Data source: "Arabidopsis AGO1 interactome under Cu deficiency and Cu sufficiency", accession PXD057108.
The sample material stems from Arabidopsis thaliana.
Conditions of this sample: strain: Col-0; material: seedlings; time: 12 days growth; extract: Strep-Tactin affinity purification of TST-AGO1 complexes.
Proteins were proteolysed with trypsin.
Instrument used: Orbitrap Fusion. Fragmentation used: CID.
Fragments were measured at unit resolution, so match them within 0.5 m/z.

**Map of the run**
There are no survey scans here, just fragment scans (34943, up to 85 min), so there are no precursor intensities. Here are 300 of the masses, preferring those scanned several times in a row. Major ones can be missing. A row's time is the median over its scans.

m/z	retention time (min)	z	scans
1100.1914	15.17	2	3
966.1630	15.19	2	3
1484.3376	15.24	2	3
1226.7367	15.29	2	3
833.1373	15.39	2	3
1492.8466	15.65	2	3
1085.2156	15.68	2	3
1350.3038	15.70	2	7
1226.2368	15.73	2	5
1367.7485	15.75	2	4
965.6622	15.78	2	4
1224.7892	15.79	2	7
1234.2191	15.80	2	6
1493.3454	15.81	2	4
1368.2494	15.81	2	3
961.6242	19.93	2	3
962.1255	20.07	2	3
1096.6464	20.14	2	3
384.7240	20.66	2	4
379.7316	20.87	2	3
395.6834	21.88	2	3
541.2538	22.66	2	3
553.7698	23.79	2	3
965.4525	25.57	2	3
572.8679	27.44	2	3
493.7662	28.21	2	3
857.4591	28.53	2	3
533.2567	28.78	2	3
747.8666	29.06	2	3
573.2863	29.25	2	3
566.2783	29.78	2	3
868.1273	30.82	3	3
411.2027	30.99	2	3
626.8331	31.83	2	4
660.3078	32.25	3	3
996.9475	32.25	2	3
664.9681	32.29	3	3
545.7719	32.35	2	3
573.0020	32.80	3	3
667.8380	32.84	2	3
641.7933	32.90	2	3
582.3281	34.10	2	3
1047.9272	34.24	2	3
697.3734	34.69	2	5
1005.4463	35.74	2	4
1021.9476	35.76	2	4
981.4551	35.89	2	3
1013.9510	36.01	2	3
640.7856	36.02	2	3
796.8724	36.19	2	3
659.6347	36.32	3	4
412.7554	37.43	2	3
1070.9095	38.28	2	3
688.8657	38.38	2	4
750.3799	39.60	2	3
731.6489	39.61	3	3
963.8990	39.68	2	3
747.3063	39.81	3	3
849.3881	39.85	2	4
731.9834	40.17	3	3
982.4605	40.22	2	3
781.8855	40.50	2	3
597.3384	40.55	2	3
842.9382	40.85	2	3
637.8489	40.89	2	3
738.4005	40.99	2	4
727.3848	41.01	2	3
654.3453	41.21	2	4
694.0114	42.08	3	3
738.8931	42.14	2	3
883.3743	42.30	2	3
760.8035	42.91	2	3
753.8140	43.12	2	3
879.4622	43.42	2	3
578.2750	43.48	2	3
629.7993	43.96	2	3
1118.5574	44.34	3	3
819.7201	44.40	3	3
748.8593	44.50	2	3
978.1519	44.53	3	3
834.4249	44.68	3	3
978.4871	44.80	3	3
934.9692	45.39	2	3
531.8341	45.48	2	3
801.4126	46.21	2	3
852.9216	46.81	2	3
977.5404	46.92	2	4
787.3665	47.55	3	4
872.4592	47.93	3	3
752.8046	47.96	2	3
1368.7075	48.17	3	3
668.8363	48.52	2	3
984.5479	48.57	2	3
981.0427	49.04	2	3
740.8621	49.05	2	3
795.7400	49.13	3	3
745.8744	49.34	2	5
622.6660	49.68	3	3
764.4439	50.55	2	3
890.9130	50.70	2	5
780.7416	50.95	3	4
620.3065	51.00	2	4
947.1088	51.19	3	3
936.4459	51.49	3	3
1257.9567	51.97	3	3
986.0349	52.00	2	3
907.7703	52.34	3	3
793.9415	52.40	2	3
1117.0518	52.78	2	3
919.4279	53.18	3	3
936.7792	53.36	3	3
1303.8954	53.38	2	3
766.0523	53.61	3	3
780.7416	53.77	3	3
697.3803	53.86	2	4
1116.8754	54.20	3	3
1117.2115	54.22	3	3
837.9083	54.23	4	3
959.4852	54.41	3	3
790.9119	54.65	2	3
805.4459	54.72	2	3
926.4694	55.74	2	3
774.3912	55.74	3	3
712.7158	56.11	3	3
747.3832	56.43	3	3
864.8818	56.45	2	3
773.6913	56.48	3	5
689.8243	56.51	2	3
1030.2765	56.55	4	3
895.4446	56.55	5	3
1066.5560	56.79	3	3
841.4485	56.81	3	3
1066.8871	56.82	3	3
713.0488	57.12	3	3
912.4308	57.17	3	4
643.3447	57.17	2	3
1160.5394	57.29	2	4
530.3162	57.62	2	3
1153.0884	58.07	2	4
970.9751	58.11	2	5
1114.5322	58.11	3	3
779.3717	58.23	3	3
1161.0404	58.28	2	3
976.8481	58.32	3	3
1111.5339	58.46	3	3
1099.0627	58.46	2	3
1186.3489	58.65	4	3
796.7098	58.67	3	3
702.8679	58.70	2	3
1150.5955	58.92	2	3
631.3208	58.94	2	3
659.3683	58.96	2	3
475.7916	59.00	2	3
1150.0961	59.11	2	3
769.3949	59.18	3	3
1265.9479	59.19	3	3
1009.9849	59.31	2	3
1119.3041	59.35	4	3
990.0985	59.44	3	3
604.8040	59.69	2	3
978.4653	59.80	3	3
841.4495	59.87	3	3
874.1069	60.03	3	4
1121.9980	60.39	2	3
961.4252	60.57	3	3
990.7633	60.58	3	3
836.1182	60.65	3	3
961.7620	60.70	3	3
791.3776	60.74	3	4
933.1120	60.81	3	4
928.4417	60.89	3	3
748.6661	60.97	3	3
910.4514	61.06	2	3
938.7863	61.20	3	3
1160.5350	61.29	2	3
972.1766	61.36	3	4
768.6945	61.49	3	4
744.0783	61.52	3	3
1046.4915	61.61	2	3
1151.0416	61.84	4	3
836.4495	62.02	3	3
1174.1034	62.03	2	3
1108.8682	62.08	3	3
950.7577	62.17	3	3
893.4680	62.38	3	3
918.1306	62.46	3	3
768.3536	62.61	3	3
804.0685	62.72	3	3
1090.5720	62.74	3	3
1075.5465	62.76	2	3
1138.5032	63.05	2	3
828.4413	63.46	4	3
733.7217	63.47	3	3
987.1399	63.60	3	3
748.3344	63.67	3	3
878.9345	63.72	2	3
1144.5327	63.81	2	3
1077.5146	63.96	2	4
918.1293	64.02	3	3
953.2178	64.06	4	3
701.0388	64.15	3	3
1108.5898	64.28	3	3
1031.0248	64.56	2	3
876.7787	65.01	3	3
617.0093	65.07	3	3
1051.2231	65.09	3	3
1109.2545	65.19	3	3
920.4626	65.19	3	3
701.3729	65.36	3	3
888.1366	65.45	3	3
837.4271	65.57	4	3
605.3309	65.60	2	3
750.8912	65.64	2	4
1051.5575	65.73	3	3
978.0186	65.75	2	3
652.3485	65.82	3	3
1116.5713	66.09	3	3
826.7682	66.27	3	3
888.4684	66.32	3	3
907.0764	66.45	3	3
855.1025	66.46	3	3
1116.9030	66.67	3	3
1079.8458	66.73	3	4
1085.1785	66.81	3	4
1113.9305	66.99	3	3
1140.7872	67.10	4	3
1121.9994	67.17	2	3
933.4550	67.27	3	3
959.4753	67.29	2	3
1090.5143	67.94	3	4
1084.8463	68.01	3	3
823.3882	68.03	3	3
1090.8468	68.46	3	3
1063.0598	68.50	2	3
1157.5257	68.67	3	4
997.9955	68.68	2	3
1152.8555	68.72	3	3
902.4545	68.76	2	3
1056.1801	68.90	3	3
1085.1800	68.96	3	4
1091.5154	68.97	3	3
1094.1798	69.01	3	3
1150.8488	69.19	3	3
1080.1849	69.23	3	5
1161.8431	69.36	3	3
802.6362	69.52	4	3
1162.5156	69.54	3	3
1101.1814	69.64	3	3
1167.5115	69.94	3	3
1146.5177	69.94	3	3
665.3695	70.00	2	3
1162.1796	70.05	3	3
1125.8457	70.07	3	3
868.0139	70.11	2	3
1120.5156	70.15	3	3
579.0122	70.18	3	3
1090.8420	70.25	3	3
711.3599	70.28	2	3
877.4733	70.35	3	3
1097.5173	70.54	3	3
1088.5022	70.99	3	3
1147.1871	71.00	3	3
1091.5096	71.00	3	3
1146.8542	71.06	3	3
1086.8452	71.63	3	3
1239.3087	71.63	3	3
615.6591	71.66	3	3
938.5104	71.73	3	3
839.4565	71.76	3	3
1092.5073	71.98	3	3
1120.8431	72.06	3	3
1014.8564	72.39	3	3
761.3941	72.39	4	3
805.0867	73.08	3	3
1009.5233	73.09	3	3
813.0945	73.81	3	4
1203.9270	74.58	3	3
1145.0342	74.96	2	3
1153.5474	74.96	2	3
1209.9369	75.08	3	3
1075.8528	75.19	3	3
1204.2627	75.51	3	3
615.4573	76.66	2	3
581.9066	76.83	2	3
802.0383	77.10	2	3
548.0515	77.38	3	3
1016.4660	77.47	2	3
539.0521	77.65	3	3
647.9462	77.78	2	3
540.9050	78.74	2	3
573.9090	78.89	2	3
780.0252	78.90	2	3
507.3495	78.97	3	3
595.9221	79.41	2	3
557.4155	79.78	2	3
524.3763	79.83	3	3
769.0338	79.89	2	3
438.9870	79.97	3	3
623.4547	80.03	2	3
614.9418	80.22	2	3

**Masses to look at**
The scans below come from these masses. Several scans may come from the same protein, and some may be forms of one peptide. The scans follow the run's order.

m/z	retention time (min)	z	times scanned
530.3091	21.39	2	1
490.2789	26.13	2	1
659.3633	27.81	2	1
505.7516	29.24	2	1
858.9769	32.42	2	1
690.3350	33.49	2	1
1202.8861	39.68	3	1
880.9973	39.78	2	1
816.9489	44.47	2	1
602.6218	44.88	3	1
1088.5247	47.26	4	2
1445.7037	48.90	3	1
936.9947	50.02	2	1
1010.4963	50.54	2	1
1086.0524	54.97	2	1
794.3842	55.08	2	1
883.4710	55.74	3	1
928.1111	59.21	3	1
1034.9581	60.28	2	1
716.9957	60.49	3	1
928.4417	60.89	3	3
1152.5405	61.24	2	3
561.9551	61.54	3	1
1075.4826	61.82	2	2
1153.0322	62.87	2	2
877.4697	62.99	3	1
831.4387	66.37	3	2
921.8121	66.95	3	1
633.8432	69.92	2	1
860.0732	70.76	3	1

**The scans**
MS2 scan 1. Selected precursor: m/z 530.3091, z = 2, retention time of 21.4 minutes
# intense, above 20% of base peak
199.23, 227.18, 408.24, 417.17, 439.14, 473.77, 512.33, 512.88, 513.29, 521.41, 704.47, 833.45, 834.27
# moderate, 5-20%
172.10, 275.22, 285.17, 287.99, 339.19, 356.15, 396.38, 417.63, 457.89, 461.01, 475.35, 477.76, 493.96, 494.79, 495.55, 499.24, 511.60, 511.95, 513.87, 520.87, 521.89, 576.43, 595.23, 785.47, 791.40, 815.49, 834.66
Leading candidate: LIEQTAEKK
Chance of being right: 99%
Also possible: nothing close
Marked peaks:
- 275.22: y2
- 475.35: y4
- 576.43: y5
- 704.47: y6
- 833.45: y7
- 417.17: y7^2+
- 473.77: y8^2+
- 227.18: b2
- 356.15: b3
- 785.47: b7
- 815.49: y7-18
- 199.23: a2
- 521.41: p-18^2+
- 834.27: y7 M+1

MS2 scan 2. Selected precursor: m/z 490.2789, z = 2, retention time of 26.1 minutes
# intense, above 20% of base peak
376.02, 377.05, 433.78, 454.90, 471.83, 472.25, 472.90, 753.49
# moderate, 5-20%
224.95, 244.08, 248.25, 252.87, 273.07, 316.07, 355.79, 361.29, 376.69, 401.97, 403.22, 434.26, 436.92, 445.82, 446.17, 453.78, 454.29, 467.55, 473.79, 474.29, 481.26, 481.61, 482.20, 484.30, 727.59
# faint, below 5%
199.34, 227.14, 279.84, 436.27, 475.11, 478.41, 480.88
Leading candidate: LLEKEGYK
Chance of being right: 85%
Also possible: nothing close
Marked peaks:
- 753.49: y6
- 433.78: y7^2+
- 227.14: b2
- 484.30: b4
- 199.34: a2
- 481.61: p-18^2+

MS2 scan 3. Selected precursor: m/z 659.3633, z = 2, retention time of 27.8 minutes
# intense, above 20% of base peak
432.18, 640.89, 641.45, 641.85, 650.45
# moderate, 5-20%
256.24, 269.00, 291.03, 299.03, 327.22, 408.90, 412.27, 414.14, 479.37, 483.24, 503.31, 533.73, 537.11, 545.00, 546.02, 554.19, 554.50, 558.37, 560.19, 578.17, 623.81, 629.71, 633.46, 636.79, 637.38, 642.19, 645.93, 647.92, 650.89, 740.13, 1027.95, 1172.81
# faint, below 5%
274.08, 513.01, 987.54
Leading candidate: RAGSLPASVSTSGK
Chance of being right: 90%
Also possible: nothing close
Marked peaks:
- 291.03: y3
- 479.37: y5
- 578.17: y6
- 327.22: b7^2+
- 740.13: b8
- 274.08: y3-17
- 560.19: y6-18
- 554.19: a6
- 650.45: p-18^2+

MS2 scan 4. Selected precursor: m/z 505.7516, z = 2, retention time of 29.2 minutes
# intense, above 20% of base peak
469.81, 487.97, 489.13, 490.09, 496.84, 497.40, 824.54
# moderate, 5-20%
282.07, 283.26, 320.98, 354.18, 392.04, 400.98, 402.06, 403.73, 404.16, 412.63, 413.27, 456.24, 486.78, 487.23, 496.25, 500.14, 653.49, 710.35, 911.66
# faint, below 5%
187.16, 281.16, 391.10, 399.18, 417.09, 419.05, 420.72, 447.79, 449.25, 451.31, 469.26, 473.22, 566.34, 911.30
Leading candidate: VSNGSDLYR
Chance of being right: 99%
Also possible: nothing close
Marked peaks:
- 451.31: y3
- 566.34: y4
- 653.49: y5
- 710.35: y6
- 824.54: y7
- 911.66: y8
- 187.16: b2
- 283.26: b3-18
- 496.84: p-18^2+

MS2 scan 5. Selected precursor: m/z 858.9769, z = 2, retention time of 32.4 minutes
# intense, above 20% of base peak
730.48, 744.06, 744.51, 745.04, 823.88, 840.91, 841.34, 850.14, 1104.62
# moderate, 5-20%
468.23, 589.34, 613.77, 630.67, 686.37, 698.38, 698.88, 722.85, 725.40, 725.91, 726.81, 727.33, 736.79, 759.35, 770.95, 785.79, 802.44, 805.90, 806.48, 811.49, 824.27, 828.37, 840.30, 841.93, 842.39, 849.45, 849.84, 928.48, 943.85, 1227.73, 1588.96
Leading candidate: EKVQKGEELSVIETK
Chance of being right: 90%
Also possible: nothing close
Marked peaks:
- 589.34: y5
- 1104.62: y10
- 730.48: y13^2+
- 928.48: b8
- 1227.73: b11
- 468.23: b4-17
- 850.14: p-18^2+

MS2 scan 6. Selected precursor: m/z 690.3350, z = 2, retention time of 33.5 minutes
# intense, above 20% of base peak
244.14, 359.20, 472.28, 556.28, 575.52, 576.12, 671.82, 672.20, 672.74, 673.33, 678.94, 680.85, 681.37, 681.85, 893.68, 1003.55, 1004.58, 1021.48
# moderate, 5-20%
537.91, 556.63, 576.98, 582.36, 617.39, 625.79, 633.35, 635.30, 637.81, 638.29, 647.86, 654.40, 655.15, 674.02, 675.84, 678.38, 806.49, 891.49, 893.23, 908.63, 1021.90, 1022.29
Leading candidate: SEAAQSNGYLPSR
Chance of being right: 99%
Also possible: nothing close
Marked peaks:
- 472.28: y4
- 635.30: y5
- 806.49: y7
- 1021.48: y9
- 582.36: y11^2+
- 244.14: y2-18
- 617.39: y5-18
- 537.91: y10-18^2+
- 556.28: b6-18
- 359.20: y3 or b4
- 1003.55: y9-18 or b10-18
- 681.37: p-18^2+

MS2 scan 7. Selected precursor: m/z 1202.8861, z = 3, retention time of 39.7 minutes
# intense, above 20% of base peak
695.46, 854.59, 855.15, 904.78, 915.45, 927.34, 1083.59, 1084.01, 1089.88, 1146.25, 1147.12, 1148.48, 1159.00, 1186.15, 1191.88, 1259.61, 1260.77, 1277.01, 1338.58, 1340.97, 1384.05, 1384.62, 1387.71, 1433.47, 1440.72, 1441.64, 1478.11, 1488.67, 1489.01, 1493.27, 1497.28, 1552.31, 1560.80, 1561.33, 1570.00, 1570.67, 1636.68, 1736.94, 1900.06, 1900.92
Leading candidate: EVLKQENSEGAQEHQYTFTQSEQGYAYENAK
Chance of being right: 90%
Also possible: nothing close
Marked peaks:
- 695.46: y6
- 915.45: y8
- 1259.61: y11
- 1387.71: y12
- 1489.01: y13
- 1736.94: y15
- 1900.06: y16
- 1384.05: y24^2+
- 1440.72: y25^2+
- 854.59: b15^2+
- 1260.77: y11 M+1
- 1900.92: y16 M+1

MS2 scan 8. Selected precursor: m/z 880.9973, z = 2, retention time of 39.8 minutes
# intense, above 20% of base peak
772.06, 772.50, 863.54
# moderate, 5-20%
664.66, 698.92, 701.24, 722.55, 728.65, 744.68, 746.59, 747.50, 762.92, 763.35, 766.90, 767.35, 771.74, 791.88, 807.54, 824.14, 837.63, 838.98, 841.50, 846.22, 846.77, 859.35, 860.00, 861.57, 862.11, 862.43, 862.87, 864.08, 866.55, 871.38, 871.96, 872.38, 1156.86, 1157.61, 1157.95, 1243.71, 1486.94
Leading candidate: FAPTTSPLSIEKDVKK
Chance of being right: 90%
Also possible: nothing close
Marked peaks:
- 746.59: y6
- 1156.86: y10
- 1243.71: y11
- 772.06: y14^2+
- 807.54: y15^2+
- 1486.94: b14
- 728.65: y6-18
- 841.50: y7-18
- 872.38: p-18^2+
- 747.50: y6 M+1

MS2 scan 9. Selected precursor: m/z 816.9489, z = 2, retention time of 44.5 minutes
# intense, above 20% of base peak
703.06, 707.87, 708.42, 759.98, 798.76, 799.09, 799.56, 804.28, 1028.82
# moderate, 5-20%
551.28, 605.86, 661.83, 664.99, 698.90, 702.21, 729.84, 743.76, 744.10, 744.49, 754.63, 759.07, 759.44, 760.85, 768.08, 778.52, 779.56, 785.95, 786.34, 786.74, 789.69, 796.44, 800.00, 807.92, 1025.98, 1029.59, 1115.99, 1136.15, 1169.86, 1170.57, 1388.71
Leading candidate: FAPTTSPLSIEKDVK
Chance of being right: 90%
Also possible: nothing close
Marked peaks:
- 1028.82: y9
- 707.87: y13^2+
- 702.21: b7
- 743.76: y14^2+ or b14^2+
- 807.92: p-18^2+

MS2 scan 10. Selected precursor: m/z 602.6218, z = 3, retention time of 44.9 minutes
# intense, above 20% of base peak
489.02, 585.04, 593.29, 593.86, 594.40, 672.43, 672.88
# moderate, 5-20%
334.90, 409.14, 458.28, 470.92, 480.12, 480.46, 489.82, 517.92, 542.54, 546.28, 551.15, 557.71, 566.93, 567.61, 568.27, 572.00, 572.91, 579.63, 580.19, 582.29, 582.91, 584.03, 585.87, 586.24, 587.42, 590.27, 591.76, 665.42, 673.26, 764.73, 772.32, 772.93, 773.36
Leading candidate: FDSINSSKDFGGAAFSR
Chance of being right: 99%
Also possible: nothing close
Marked peaks:
- 409.14: y3
- 480.12: y4
- 551.15: y5
- 665.42: y7
- 572.00: y11^2+
- 672.43: y13^2+
- 772.32: y15^2+
- 590.27: y6-18
- 489.02: b9-18^2+

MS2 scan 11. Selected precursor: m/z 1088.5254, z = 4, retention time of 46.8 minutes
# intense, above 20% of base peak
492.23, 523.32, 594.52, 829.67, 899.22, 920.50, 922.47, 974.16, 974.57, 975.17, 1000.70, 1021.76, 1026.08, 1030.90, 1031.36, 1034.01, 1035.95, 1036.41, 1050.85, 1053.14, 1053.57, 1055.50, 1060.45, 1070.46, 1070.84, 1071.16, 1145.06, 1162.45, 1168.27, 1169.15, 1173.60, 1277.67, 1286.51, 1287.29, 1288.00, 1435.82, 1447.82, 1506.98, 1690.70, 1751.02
Leading candidate: TM(ox)SGVPTNTYYNLQAQQQLQLQHQQQQQQAQQ(deam)AAGGYR
Chance of being right: 15%
Also possible: TM(ox)SGVPTNTYYNLQAQQQLQLQHQQQQQQAQ(deam)QAAGGYR (confidence 15%); TM(ox)SGVPTNTYYNLQAQQQLQLQHQQQQQQAQQAAGGYR with an M+1 precursor (confidence 5%)
Marked peaks under the best match:
- 523.32: y5
- 594.52: y6
- 922.47: y9
- 1690.70: y15
- 899.22: y23^3+
- 1287.29: y33^3+
- 492.23: b5
- 1021.76: b18^2+
- 1751.02: b30^2+

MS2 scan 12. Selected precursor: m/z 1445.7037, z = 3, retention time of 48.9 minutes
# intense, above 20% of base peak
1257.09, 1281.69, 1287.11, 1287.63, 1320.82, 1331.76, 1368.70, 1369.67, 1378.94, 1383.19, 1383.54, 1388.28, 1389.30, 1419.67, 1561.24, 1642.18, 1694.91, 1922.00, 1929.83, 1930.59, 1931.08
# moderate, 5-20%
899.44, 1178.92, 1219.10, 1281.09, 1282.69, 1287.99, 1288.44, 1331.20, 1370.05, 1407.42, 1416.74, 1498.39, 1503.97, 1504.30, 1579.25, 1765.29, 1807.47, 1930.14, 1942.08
Leading candidate: TMSGVPTNTYYNLQAQQQLQLQHQQQQQQAQQAAGGYR with an M+1 precursor
Chance of being right: 40%
Also possible: nothing close
Marked peaks:
- 1219.10: y21^2+
- 1642.18: y28^2+
- 1929.83: y33^2+
- 1287.11: y33^3+
- 1579.25: b27^2+
- 1942.08: b34^2+
- 1287.63: y12-18
- 1416.74: y13-17

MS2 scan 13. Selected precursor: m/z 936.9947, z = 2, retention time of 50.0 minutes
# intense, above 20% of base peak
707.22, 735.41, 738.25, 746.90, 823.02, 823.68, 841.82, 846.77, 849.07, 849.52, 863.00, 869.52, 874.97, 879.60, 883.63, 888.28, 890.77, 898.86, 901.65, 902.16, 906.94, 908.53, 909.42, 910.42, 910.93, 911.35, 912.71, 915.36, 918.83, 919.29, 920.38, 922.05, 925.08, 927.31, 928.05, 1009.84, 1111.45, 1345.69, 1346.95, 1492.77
Leading candidate: GPIIFTGYYKDEIQTK
Chance of being right: 90%
Also possible: nothing close
Marked peaks:
- 1345.69: y11
- 1492.77: y12
- 746.90: y12^2+
- 908.53: y15^2+
- 849.52: b8
- 928.05: p-18^2+

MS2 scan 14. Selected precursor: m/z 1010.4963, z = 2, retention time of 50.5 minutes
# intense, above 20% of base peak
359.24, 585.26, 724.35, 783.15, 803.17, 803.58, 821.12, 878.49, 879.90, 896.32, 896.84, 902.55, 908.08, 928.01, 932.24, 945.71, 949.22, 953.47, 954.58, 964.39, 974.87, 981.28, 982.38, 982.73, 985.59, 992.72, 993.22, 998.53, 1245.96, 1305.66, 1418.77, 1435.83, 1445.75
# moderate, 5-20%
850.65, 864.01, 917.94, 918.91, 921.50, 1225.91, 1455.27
Leading candidate: TSNNASSLGGQSISMPEALR
Chance of being right: 90%
Also possible: nothing close
Marked peaks:
- 359.24: y3
- 585.26: y5
- 803.58: y7
- 1245.96: y12
- 1445.75: y14
- 1435.83: b15
- 985.59: y9-18
- 850.65: y17-18^2+
- 1418.77: b15-17

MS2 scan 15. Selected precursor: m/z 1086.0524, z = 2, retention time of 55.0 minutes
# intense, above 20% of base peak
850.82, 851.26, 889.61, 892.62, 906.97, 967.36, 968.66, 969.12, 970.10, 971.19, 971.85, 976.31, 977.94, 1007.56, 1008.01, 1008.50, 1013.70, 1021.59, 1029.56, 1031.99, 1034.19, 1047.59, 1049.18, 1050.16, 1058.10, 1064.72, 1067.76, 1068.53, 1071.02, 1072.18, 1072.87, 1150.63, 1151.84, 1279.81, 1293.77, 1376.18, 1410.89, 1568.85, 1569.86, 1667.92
Leading candidate: LKDFVSAMESSSTIQSEIAK
Chance of being right: 90%
Also possible: nothing close
Marked peaks:
- 889.61: y8
- 1150.63: y11
- 1279.81: y12
- 1410.89: y13
- 1568.85: y15
- 1667.92: y16
- 1029.56: y19^2+
- 892.62: b8
- 1021.59: b9

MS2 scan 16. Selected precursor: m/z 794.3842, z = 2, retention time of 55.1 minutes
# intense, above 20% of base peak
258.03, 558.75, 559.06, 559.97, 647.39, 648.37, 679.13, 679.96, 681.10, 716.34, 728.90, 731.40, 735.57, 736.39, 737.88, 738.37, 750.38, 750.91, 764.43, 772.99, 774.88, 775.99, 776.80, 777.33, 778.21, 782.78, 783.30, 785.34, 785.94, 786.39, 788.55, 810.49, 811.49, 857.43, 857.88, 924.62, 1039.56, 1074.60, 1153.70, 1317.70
Leading candidate: TGIYDDLYGGDSLAK
Chance of being right: 60%
Also possible: nothing close
Marked peaks:
- 647.39: y7
- 810.49: y8
- 1153.70: y11
- 750.38: a7
- 785.34: p-18^2+
- 648.37: y7 M+1

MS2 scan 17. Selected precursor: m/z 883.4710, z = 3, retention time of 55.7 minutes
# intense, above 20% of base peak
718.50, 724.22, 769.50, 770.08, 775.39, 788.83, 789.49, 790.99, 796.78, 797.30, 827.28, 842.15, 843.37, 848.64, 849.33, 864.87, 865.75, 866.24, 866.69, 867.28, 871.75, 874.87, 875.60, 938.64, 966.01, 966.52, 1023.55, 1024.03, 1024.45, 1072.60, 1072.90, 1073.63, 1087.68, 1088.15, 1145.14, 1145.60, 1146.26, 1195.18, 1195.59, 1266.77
Leading candidate: FLVDKDGNVVDRFAPTTSPLSIEK
Chance of being right: 90%
Also possible: nothing close
Marked peaks:
- 1072.60: y10
- 724.22: y13^2+
- 966.52: y18^2+
- 1023.55: y19^2+
- 1145.14: y21^2+
- 718.50: b6
- 775.39: b7
- 788.83: b14^2+
- 938.64: b17^2+
- 1087.68: b10 or y20^2+

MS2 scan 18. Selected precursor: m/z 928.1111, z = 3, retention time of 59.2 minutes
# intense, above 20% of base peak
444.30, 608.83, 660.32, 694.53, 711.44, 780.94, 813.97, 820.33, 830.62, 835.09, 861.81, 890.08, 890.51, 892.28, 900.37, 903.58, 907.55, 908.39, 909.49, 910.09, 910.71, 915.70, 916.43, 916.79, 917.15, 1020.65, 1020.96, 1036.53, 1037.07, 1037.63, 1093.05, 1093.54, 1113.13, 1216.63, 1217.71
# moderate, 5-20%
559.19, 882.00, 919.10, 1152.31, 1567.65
Leading candidate: GAQQVNLPVPEGC(cam)TDPVAENFDPTAR
Chance of being right: 90%
Also possible: nothing close
Marked peaks:
- 444.30: y4
- 559.19: y5
- 820.33: y7
- 1020.65: y9
- 1216.63: y11
- 608.83: y11^2+
- 890.08: y16^2+
- 1036.53: y19^2+
- 1093.05: y20^2+
- 711.44: b7
- 907.55: b9
- 882.00: b17^2+
- 908.39: b9 M+1
- 1217.71: y11 M+1

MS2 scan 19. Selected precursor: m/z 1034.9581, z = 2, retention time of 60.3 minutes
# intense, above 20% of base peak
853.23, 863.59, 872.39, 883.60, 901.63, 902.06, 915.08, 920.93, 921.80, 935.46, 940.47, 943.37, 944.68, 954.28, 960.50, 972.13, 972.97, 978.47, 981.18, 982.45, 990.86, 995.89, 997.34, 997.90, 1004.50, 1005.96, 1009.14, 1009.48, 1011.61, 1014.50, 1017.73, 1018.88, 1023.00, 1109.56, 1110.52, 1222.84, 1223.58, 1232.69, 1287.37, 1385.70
Leading candidate: YYGGNEYIDMAETLC(pam)QK
Chance of being right: 35%
Also possible: nothing close
Marked peaks:
- 863.59: y7
- 1109.56: y9
- 1385.70: y11
- 960.50: b8

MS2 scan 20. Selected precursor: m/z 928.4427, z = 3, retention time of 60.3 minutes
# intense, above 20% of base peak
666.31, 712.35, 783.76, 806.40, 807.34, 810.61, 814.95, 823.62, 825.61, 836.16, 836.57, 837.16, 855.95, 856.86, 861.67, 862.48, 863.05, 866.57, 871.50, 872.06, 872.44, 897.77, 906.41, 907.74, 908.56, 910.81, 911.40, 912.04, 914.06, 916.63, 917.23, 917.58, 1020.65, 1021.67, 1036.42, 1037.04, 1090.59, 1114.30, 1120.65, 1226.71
Leading candidate: GAQQ(deam)VNLPVPEGC(cam)TDPVAENFDPTAR
Chance of being right: 10%
Also possible: GAQ(deam)QVNLPVPEGC(cam)TDPVAENFDPTAR (confidence 10%); GAQQVN(deam)LPVPEGC(cam)TDPVAENFDPTAR (confidence 10%)
Marked peaks under the best match:
- 1020.65: y9
- 666.31: y12^2+
- 825.61: y15^2+
- 1036.42: y19^2+
- 712.35: b7
- 908.56: b9
- 1021.67: y9 M+1

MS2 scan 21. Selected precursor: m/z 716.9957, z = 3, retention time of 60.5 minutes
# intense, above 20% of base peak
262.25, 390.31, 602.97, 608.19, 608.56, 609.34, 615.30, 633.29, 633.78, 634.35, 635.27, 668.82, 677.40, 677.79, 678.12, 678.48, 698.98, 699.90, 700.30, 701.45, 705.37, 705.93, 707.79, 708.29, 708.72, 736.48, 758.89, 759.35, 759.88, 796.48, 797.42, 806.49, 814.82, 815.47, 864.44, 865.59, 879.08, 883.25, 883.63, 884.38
Leading candidate: ELDFQYSPFSAQQSMQSR
Chance of being right: 90%
Also possible: nothing close
Marked peaks:
- 262.25: y2
- 390.31: y3
- 736.48: y6
- 864.44: y7
- 633.78: y11^2+
- 677.40: y12^2+
- 759.35: y13^2+
- 633.29: b5
- 796.48: b6
- 883.63: b7
- 707.79: b12^2+
- 615.30: b5-18
- 608.19: b10^2+ or y5
- 797.42: b6 M+1

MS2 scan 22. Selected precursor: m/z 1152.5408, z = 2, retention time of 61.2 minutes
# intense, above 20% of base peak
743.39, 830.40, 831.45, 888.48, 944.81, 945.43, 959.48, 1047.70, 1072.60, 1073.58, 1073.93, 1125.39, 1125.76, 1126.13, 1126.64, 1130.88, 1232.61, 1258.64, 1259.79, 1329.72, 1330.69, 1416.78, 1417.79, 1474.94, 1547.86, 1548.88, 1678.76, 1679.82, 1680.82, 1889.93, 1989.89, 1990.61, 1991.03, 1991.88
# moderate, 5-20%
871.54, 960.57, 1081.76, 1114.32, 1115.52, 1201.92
Leading candidate: MGINPIMMSAGELESGNAGEPAK
Chance of being right: 99%
Also possible: nothing close
Marked peaks:
- 743.39: y8
- 830.40: y9
- 959.48: y10
- 1072.60: y11
- 1258.64: y13
- 1329.72: y14
- 1416.78: y15
- 1547.86: y16
- 1678.76: y17
- 944.81: y19^2+
- 888.48: b8
- 1232.61: b12
- 1989.89: b20
- 871.54: b8-17
- 831.45: y9 M+1
- 960.57: y10 M+1
- 1073.58: y11 M+1
- 1259.79: y13 M+1
- 1330.69: y14 M+1
- 1417.79: y15 M+1
- 1548.88: y16 M+1

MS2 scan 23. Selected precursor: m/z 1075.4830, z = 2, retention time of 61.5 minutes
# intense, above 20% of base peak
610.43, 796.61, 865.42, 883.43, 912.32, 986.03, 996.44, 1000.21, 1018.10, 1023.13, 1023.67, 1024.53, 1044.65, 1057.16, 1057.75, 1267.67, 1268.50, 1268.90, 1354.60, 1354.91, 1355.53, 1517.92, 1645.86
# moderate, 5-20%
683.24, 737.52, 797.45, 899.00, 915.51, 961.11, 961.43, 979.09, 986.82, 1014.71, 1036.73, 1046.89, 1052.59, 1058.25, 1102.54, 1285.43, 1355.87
Leading candidate: ELDFQYSPFSAQQSMQ(deam)SR
Chance of being right: 45%
Also possible: ELDFQYSPFSAQQ(deam)SMQSR (confidence 35%); ELDFQYSPFSAQ(deam)QSMQSR (confidence 5%)
Marked peaks under the best match:
- 737.52: y6
- 865.42: y7
- 1023.67: y9
- 1267.67: y11
- 1354.60: y12
- 1517.92: y13
- 1645.86: y14
- 796.61: b6
- 883.43: b7
- 1285.43: b11
- 1024.53: y9 M+1
- 1268.50: y11 M+1

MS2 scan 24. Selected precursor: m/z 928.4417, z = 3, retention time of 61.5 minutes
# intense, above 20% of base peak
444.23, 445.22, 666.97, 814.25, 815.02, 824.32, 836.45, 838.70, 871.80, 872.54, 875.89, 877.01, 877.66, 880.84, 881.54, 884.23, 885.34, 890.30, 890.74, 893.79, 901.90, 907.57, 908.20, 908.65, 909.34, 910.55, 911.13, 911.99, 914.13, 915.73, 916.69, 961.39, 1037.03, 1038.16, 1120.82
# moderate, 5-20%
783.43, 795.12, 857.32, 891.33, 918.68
Leading candidate: unidentified

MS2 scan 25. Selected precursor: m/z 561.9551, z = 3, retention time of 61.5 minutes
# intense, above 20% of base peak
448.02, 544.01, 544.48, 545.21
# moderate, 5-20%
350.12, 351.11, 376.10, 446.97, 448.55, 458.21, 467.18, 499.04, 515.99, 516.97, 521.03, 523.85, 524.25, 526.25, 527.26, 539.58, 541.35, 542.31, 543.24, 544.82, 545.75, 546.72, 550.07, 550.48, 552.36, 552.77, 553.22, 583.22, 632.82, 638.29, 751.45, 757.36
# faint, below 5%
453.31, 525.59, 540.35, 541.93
Leading candidate: C(cam)EKLDSSILAFWSK
Chance of being right: 60%
Also possible: nothing close
Marked peaks:
- 638.29: y5
- 751.45: y6
- 467.18: b8^2+
- 523.85: b9^2+
- 632.82: b11^2+

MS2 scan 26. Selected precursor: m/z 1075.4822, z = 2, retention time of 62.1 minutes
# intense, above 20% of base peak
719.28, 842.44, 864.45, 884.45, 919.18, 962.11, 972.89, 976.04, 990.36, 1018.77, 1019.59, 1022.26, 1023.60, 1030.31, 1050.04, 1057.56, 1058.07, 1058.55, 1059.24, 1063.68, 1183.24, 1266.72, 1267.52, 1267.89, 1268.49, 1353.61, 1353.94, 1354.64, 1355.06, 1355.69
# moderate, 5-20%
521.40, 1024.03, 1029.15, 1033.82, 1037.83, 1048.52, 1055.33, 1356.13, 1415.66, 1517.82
Leading candidate: ELDFQ(deam)YSPFSAQQSMQSR
Chance of being right: 75%
Also possible: nothing close
Marked peaks:
- 521.40: y4
- 864.45: y7
- 1266.72: y11
- 1353.61: y12
- 884.45: b7
- 719.28: y6-17
- 1267.52: y11 M+1

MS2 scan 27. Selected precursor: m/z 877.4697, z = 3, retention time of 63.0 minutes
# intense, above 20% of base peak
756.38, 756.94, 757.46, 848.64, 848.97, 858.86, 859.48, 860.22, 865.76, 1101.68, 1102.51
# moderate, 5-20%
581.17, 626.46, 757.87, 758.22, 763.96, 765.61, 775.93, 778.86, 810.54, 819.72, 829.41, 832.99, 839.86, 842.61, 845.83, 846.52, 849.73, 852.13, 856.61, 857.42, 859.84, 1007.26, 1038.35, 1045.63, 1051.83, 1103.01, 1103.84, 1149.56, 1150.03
Leading candidate: none found

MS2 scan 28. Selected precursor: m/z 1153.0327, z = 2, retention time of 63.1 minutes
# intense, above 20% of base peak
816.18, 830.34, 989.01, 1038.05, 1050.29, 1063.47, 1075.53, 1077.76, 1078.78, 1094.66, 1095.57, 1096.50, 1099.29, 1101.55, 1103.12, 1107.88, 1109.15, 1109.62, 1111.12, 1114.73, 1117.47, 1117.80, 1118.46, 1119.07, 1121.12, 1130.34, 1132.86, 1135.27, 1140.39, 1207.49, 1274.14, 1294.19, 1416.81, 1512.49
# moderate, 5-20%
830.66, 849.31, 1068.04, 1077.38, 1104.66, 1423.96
Leading candidate: unidentified

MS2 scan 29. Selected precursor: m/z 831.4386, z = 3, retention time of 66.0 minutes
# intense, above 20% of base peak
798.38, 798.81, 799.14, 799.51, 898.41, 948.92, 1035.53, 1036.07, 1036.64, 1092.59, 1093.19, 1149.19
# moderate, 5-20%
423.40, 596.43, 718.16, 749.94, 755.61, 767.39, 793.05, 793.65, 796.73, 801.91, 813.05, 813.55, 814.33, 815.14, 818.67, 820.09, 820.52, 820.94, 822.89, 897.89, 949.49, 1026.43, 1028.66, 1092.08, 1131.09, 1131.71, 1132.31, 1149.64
Leading candidate: VPIIC(pam)TGNDFSTLYAPLIRDGR
Chance of being right: 40%
Also possible: nothing close
Marked peaks:
- 898.41: y16^2+
- 948.92: y17^2+
- 1035.53: y18^2+
- 1092.08: y19^2+
- 423.40: b4
- 755.61: b7
- 1131.71: b10
- 798.38: b14^2+
- 1131.09: b20^2+

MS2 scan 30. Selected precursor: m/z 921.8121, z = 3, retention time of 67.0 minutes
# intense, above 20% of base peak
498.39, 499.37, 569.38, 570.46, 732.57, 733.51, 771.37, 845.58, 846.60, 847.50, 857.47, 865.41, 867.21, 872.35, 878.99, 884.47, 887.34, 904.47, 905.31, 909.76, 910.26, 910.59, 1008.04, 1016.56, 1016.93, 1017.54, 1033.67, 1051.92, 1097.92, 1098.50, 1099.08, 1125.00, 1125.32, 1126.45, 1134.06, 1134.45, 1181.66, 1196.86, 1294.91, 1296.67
Leading candidate: EENARVPIIC(pam)TGNDFSTLYAPLIR
Chance of being right: 25%
Also possible: nothing close
Marked peaks:
- 498.39: y4
- 569.38: y5
- 732.57: y6
- 845.58: y7
- 1033.67: y9
- 878.99: y23^3+
- 909.76: b16^2+
- 1016.93: b18^2+
- 1098.50: b19^2+
- 1125.00: b20-18^2+ or b20-17^2+
- 499.37: y4 M+1
- 570.46: y5 M+1
- 846.60: y7 M+1

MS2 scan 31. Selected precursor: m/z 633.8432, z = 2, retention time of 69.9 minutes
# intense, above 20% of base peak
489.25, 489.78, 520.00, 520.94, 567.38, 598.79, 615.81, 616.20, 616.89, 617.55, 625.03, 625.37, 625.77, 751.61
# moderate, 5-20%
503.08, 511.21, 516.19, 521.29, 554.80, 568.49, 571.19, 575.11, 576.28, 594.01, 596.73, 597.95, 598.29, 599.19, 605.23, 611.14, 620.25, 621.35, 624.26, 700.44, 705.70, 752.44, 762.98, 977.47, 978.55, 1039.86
Leading candidate: LDSSILAFWSK
Chance of being right: 90%
Also possible: nothing close
Marked peaks:
- 567.38: y4
- 751.61: y6
- 520.00: y9^2+
- 516.19: b5
- 700.44: b7
- 621.35: y5-17
- 625.03: p-18^2+
- 568.49: y4 M+1
- 752.44: y6 M+1

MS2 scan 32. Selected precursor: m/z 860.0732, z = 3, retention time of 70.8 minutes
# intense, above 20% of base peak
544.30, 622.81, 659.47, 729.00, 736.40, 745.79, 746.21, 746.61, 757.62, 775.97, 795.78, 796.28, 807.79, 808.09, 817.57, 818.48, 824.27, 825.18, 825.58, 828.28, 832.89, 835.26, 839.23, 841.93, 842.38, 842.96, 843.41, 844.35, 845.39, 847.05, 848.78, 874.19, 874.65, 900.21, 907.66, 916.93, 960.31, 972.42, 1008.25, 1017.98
Leading candidate: EYFAEAITNMYKELGASDPSANR with an M+1 precursor
Chance of being right: 85%
Also possible: nothing close
Marked peaks:
- 544.30: y5
- 659.47: y6
- 817.57: y8
- 874.65: y9
- 824.27: b7
- 796.28: b13^2+
- 916.93: b16^2+
- 960.31: b17^2+
- 818.48: y8 M+1

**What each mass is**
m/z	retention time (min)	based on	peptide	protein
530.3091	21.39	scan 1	LIEQTAEKK	FREE1
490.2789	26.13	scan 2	LLEKEGYK	ABCI6
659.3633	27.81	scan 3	RAGSLPASVSTSGK	At1g60070
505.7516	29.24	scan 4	VSNGSDLYR	DEGP1
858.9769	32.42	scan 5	EKVQKGEELSVIETK	CHLI2
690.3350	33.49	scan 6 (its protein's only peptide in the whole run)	SEAAQSNGYLPSR	hypothetical protein (A0A178U7T2) (rests on one peptide)
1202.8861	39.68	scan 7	EVLKQENSEGAQEHQYTFTQSEQGYAYENAK	GBF-interacting protein 1 N-terminal domain-containing protein (A0A178WAI2)
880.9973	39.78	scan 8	FAPTTSPLSIEKDVKK	GPX6
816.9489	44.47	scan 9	FAPTTSPLSIEKDVK	GPX6
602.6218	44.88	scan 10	FDSINSSKDFGGAAFSR	ATEH1
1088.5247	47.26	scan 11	TM(ox)SGVPTNTYYNLQAQQQLQLQHQQQQQQAQQ(deam)AAGGYR (only a guess)	GBF-interacting protein 1 N-terminal domain-containing protein (A0A178WAI2), if the peptide is right
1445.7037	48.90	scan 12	TMSGVPTNTYYNLQAQQQLQLQHQQQQQQAQQAAGGYR with an M+1 precursor (only a guess)	GBF-interacting protein 1 N-terminal domain-containing protein (A0A178WAI2), if the peptide is right
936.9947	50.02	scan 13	GPIIFTGYYKDEIQTK	LACS6
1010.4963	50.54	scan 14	TSNNASSLGGQSISMPEALR	GBF-interacting protein 1 N-terminal domain-containing protein (A0A178WAI2)
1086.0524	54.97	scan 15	LKDFVSAMESSSTIQSEIAK	SHM1
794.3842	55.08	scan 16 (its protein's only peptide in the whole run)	TGIYDDLYGGDSLAK (uncertain)	At5g47790, if the peptide is right (rests on one peptide)
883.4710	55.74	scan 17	FLVDKDGNVVDRFAPTTSPLSIEK	GPX6
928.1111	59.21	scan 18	GAQQVNLPVPEGC(cam)TDPVAENFDPTAR	RCA
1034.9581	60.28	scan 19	YYGGNEYIDMAETLC(pam)QK (only a guess)	SHM1 (or a close relative), if the peptide is right
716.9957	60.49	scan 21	ELDFQYSPFSAQQSMQSR	GBF-interacting protein 1 N-terminal domain-containing protein (A0A178WAI2)
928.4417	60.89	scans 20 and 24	GAQQ(deam)VNLPVPEGC(cam)TDPVAENFDPTAR (only a guess)	RCA, if the peptide is right
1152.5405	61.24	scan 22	MGINPIMMSAGELESGNAGEPAK	RCA
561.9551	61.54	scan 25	C(cam)EKLDSSILAFWSK (uncertain)	FREE1, if the peptide is right
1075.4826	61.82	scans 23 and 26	ELDFQ(deam)YSPFSAQQSMQSR (uncertain)	GBF-interacting protein 1 N-terminal domain-containing protein (A0A178WAI2), if the peptide is right
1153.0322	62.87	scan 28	unlabelled	-
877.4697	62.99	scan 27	unlabelled	-
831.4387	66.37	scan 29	VPIIC(pam)TGNDFSTLYAPLIRDGR (only a guess)	RCA, if the peptide is right
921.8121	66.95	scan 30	EENARVPIIC(pam)TGNDFSTLYAPLIR (only a guess)	RCA, if the peptide is right
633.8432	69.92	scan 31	LDSSILAFWSK	FREE1
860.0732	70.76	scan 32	EYFAEAITNMYKELGASDPSANR with an M+1 precursor	LACS6

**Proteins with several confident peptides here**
- Scans 1 and 31: 2 peptides of Protein FREE1 (FREE1, Q9ASS2). These scans cover residues 366-376 and 424-432 of its 601 residues. Scan 25 may belong here too.
- Scans 7, 14, 21 and 23: 3 peptides of GBF-interacting protein 1 N-terminal domain-containing protein (At1g29370, A0A178WAI2). These scans cover residues 445-475 and 525-562 of its 831 residues. Scans 11, 12 and 26 may belong here too.
- Scans 8, 9 and 17: 3 peptides of Probable phospholipid hydroperoxide glutathione peroxidase 6, mitochondrial (GPX6, O48646). These scans cover residues 199-226 of its 232 residues.
- Scans 13 and 32: 2 peptides of Long chain acyl-CoA synthetase 6, peroxisomal (LACS6, Q8LPS1). These scans cover residues 505-520 and 677-699 of its 701 residues.
- Scans 18 and 22: 2 peptides of Ribulose bisphosphate carboxylase/oxygenase activase, chloroplastic (RCA, P10896). These scans cover residues 182-204 and 439-464 of its 474 residues. Scans 20, 29 and 30 may belong here too.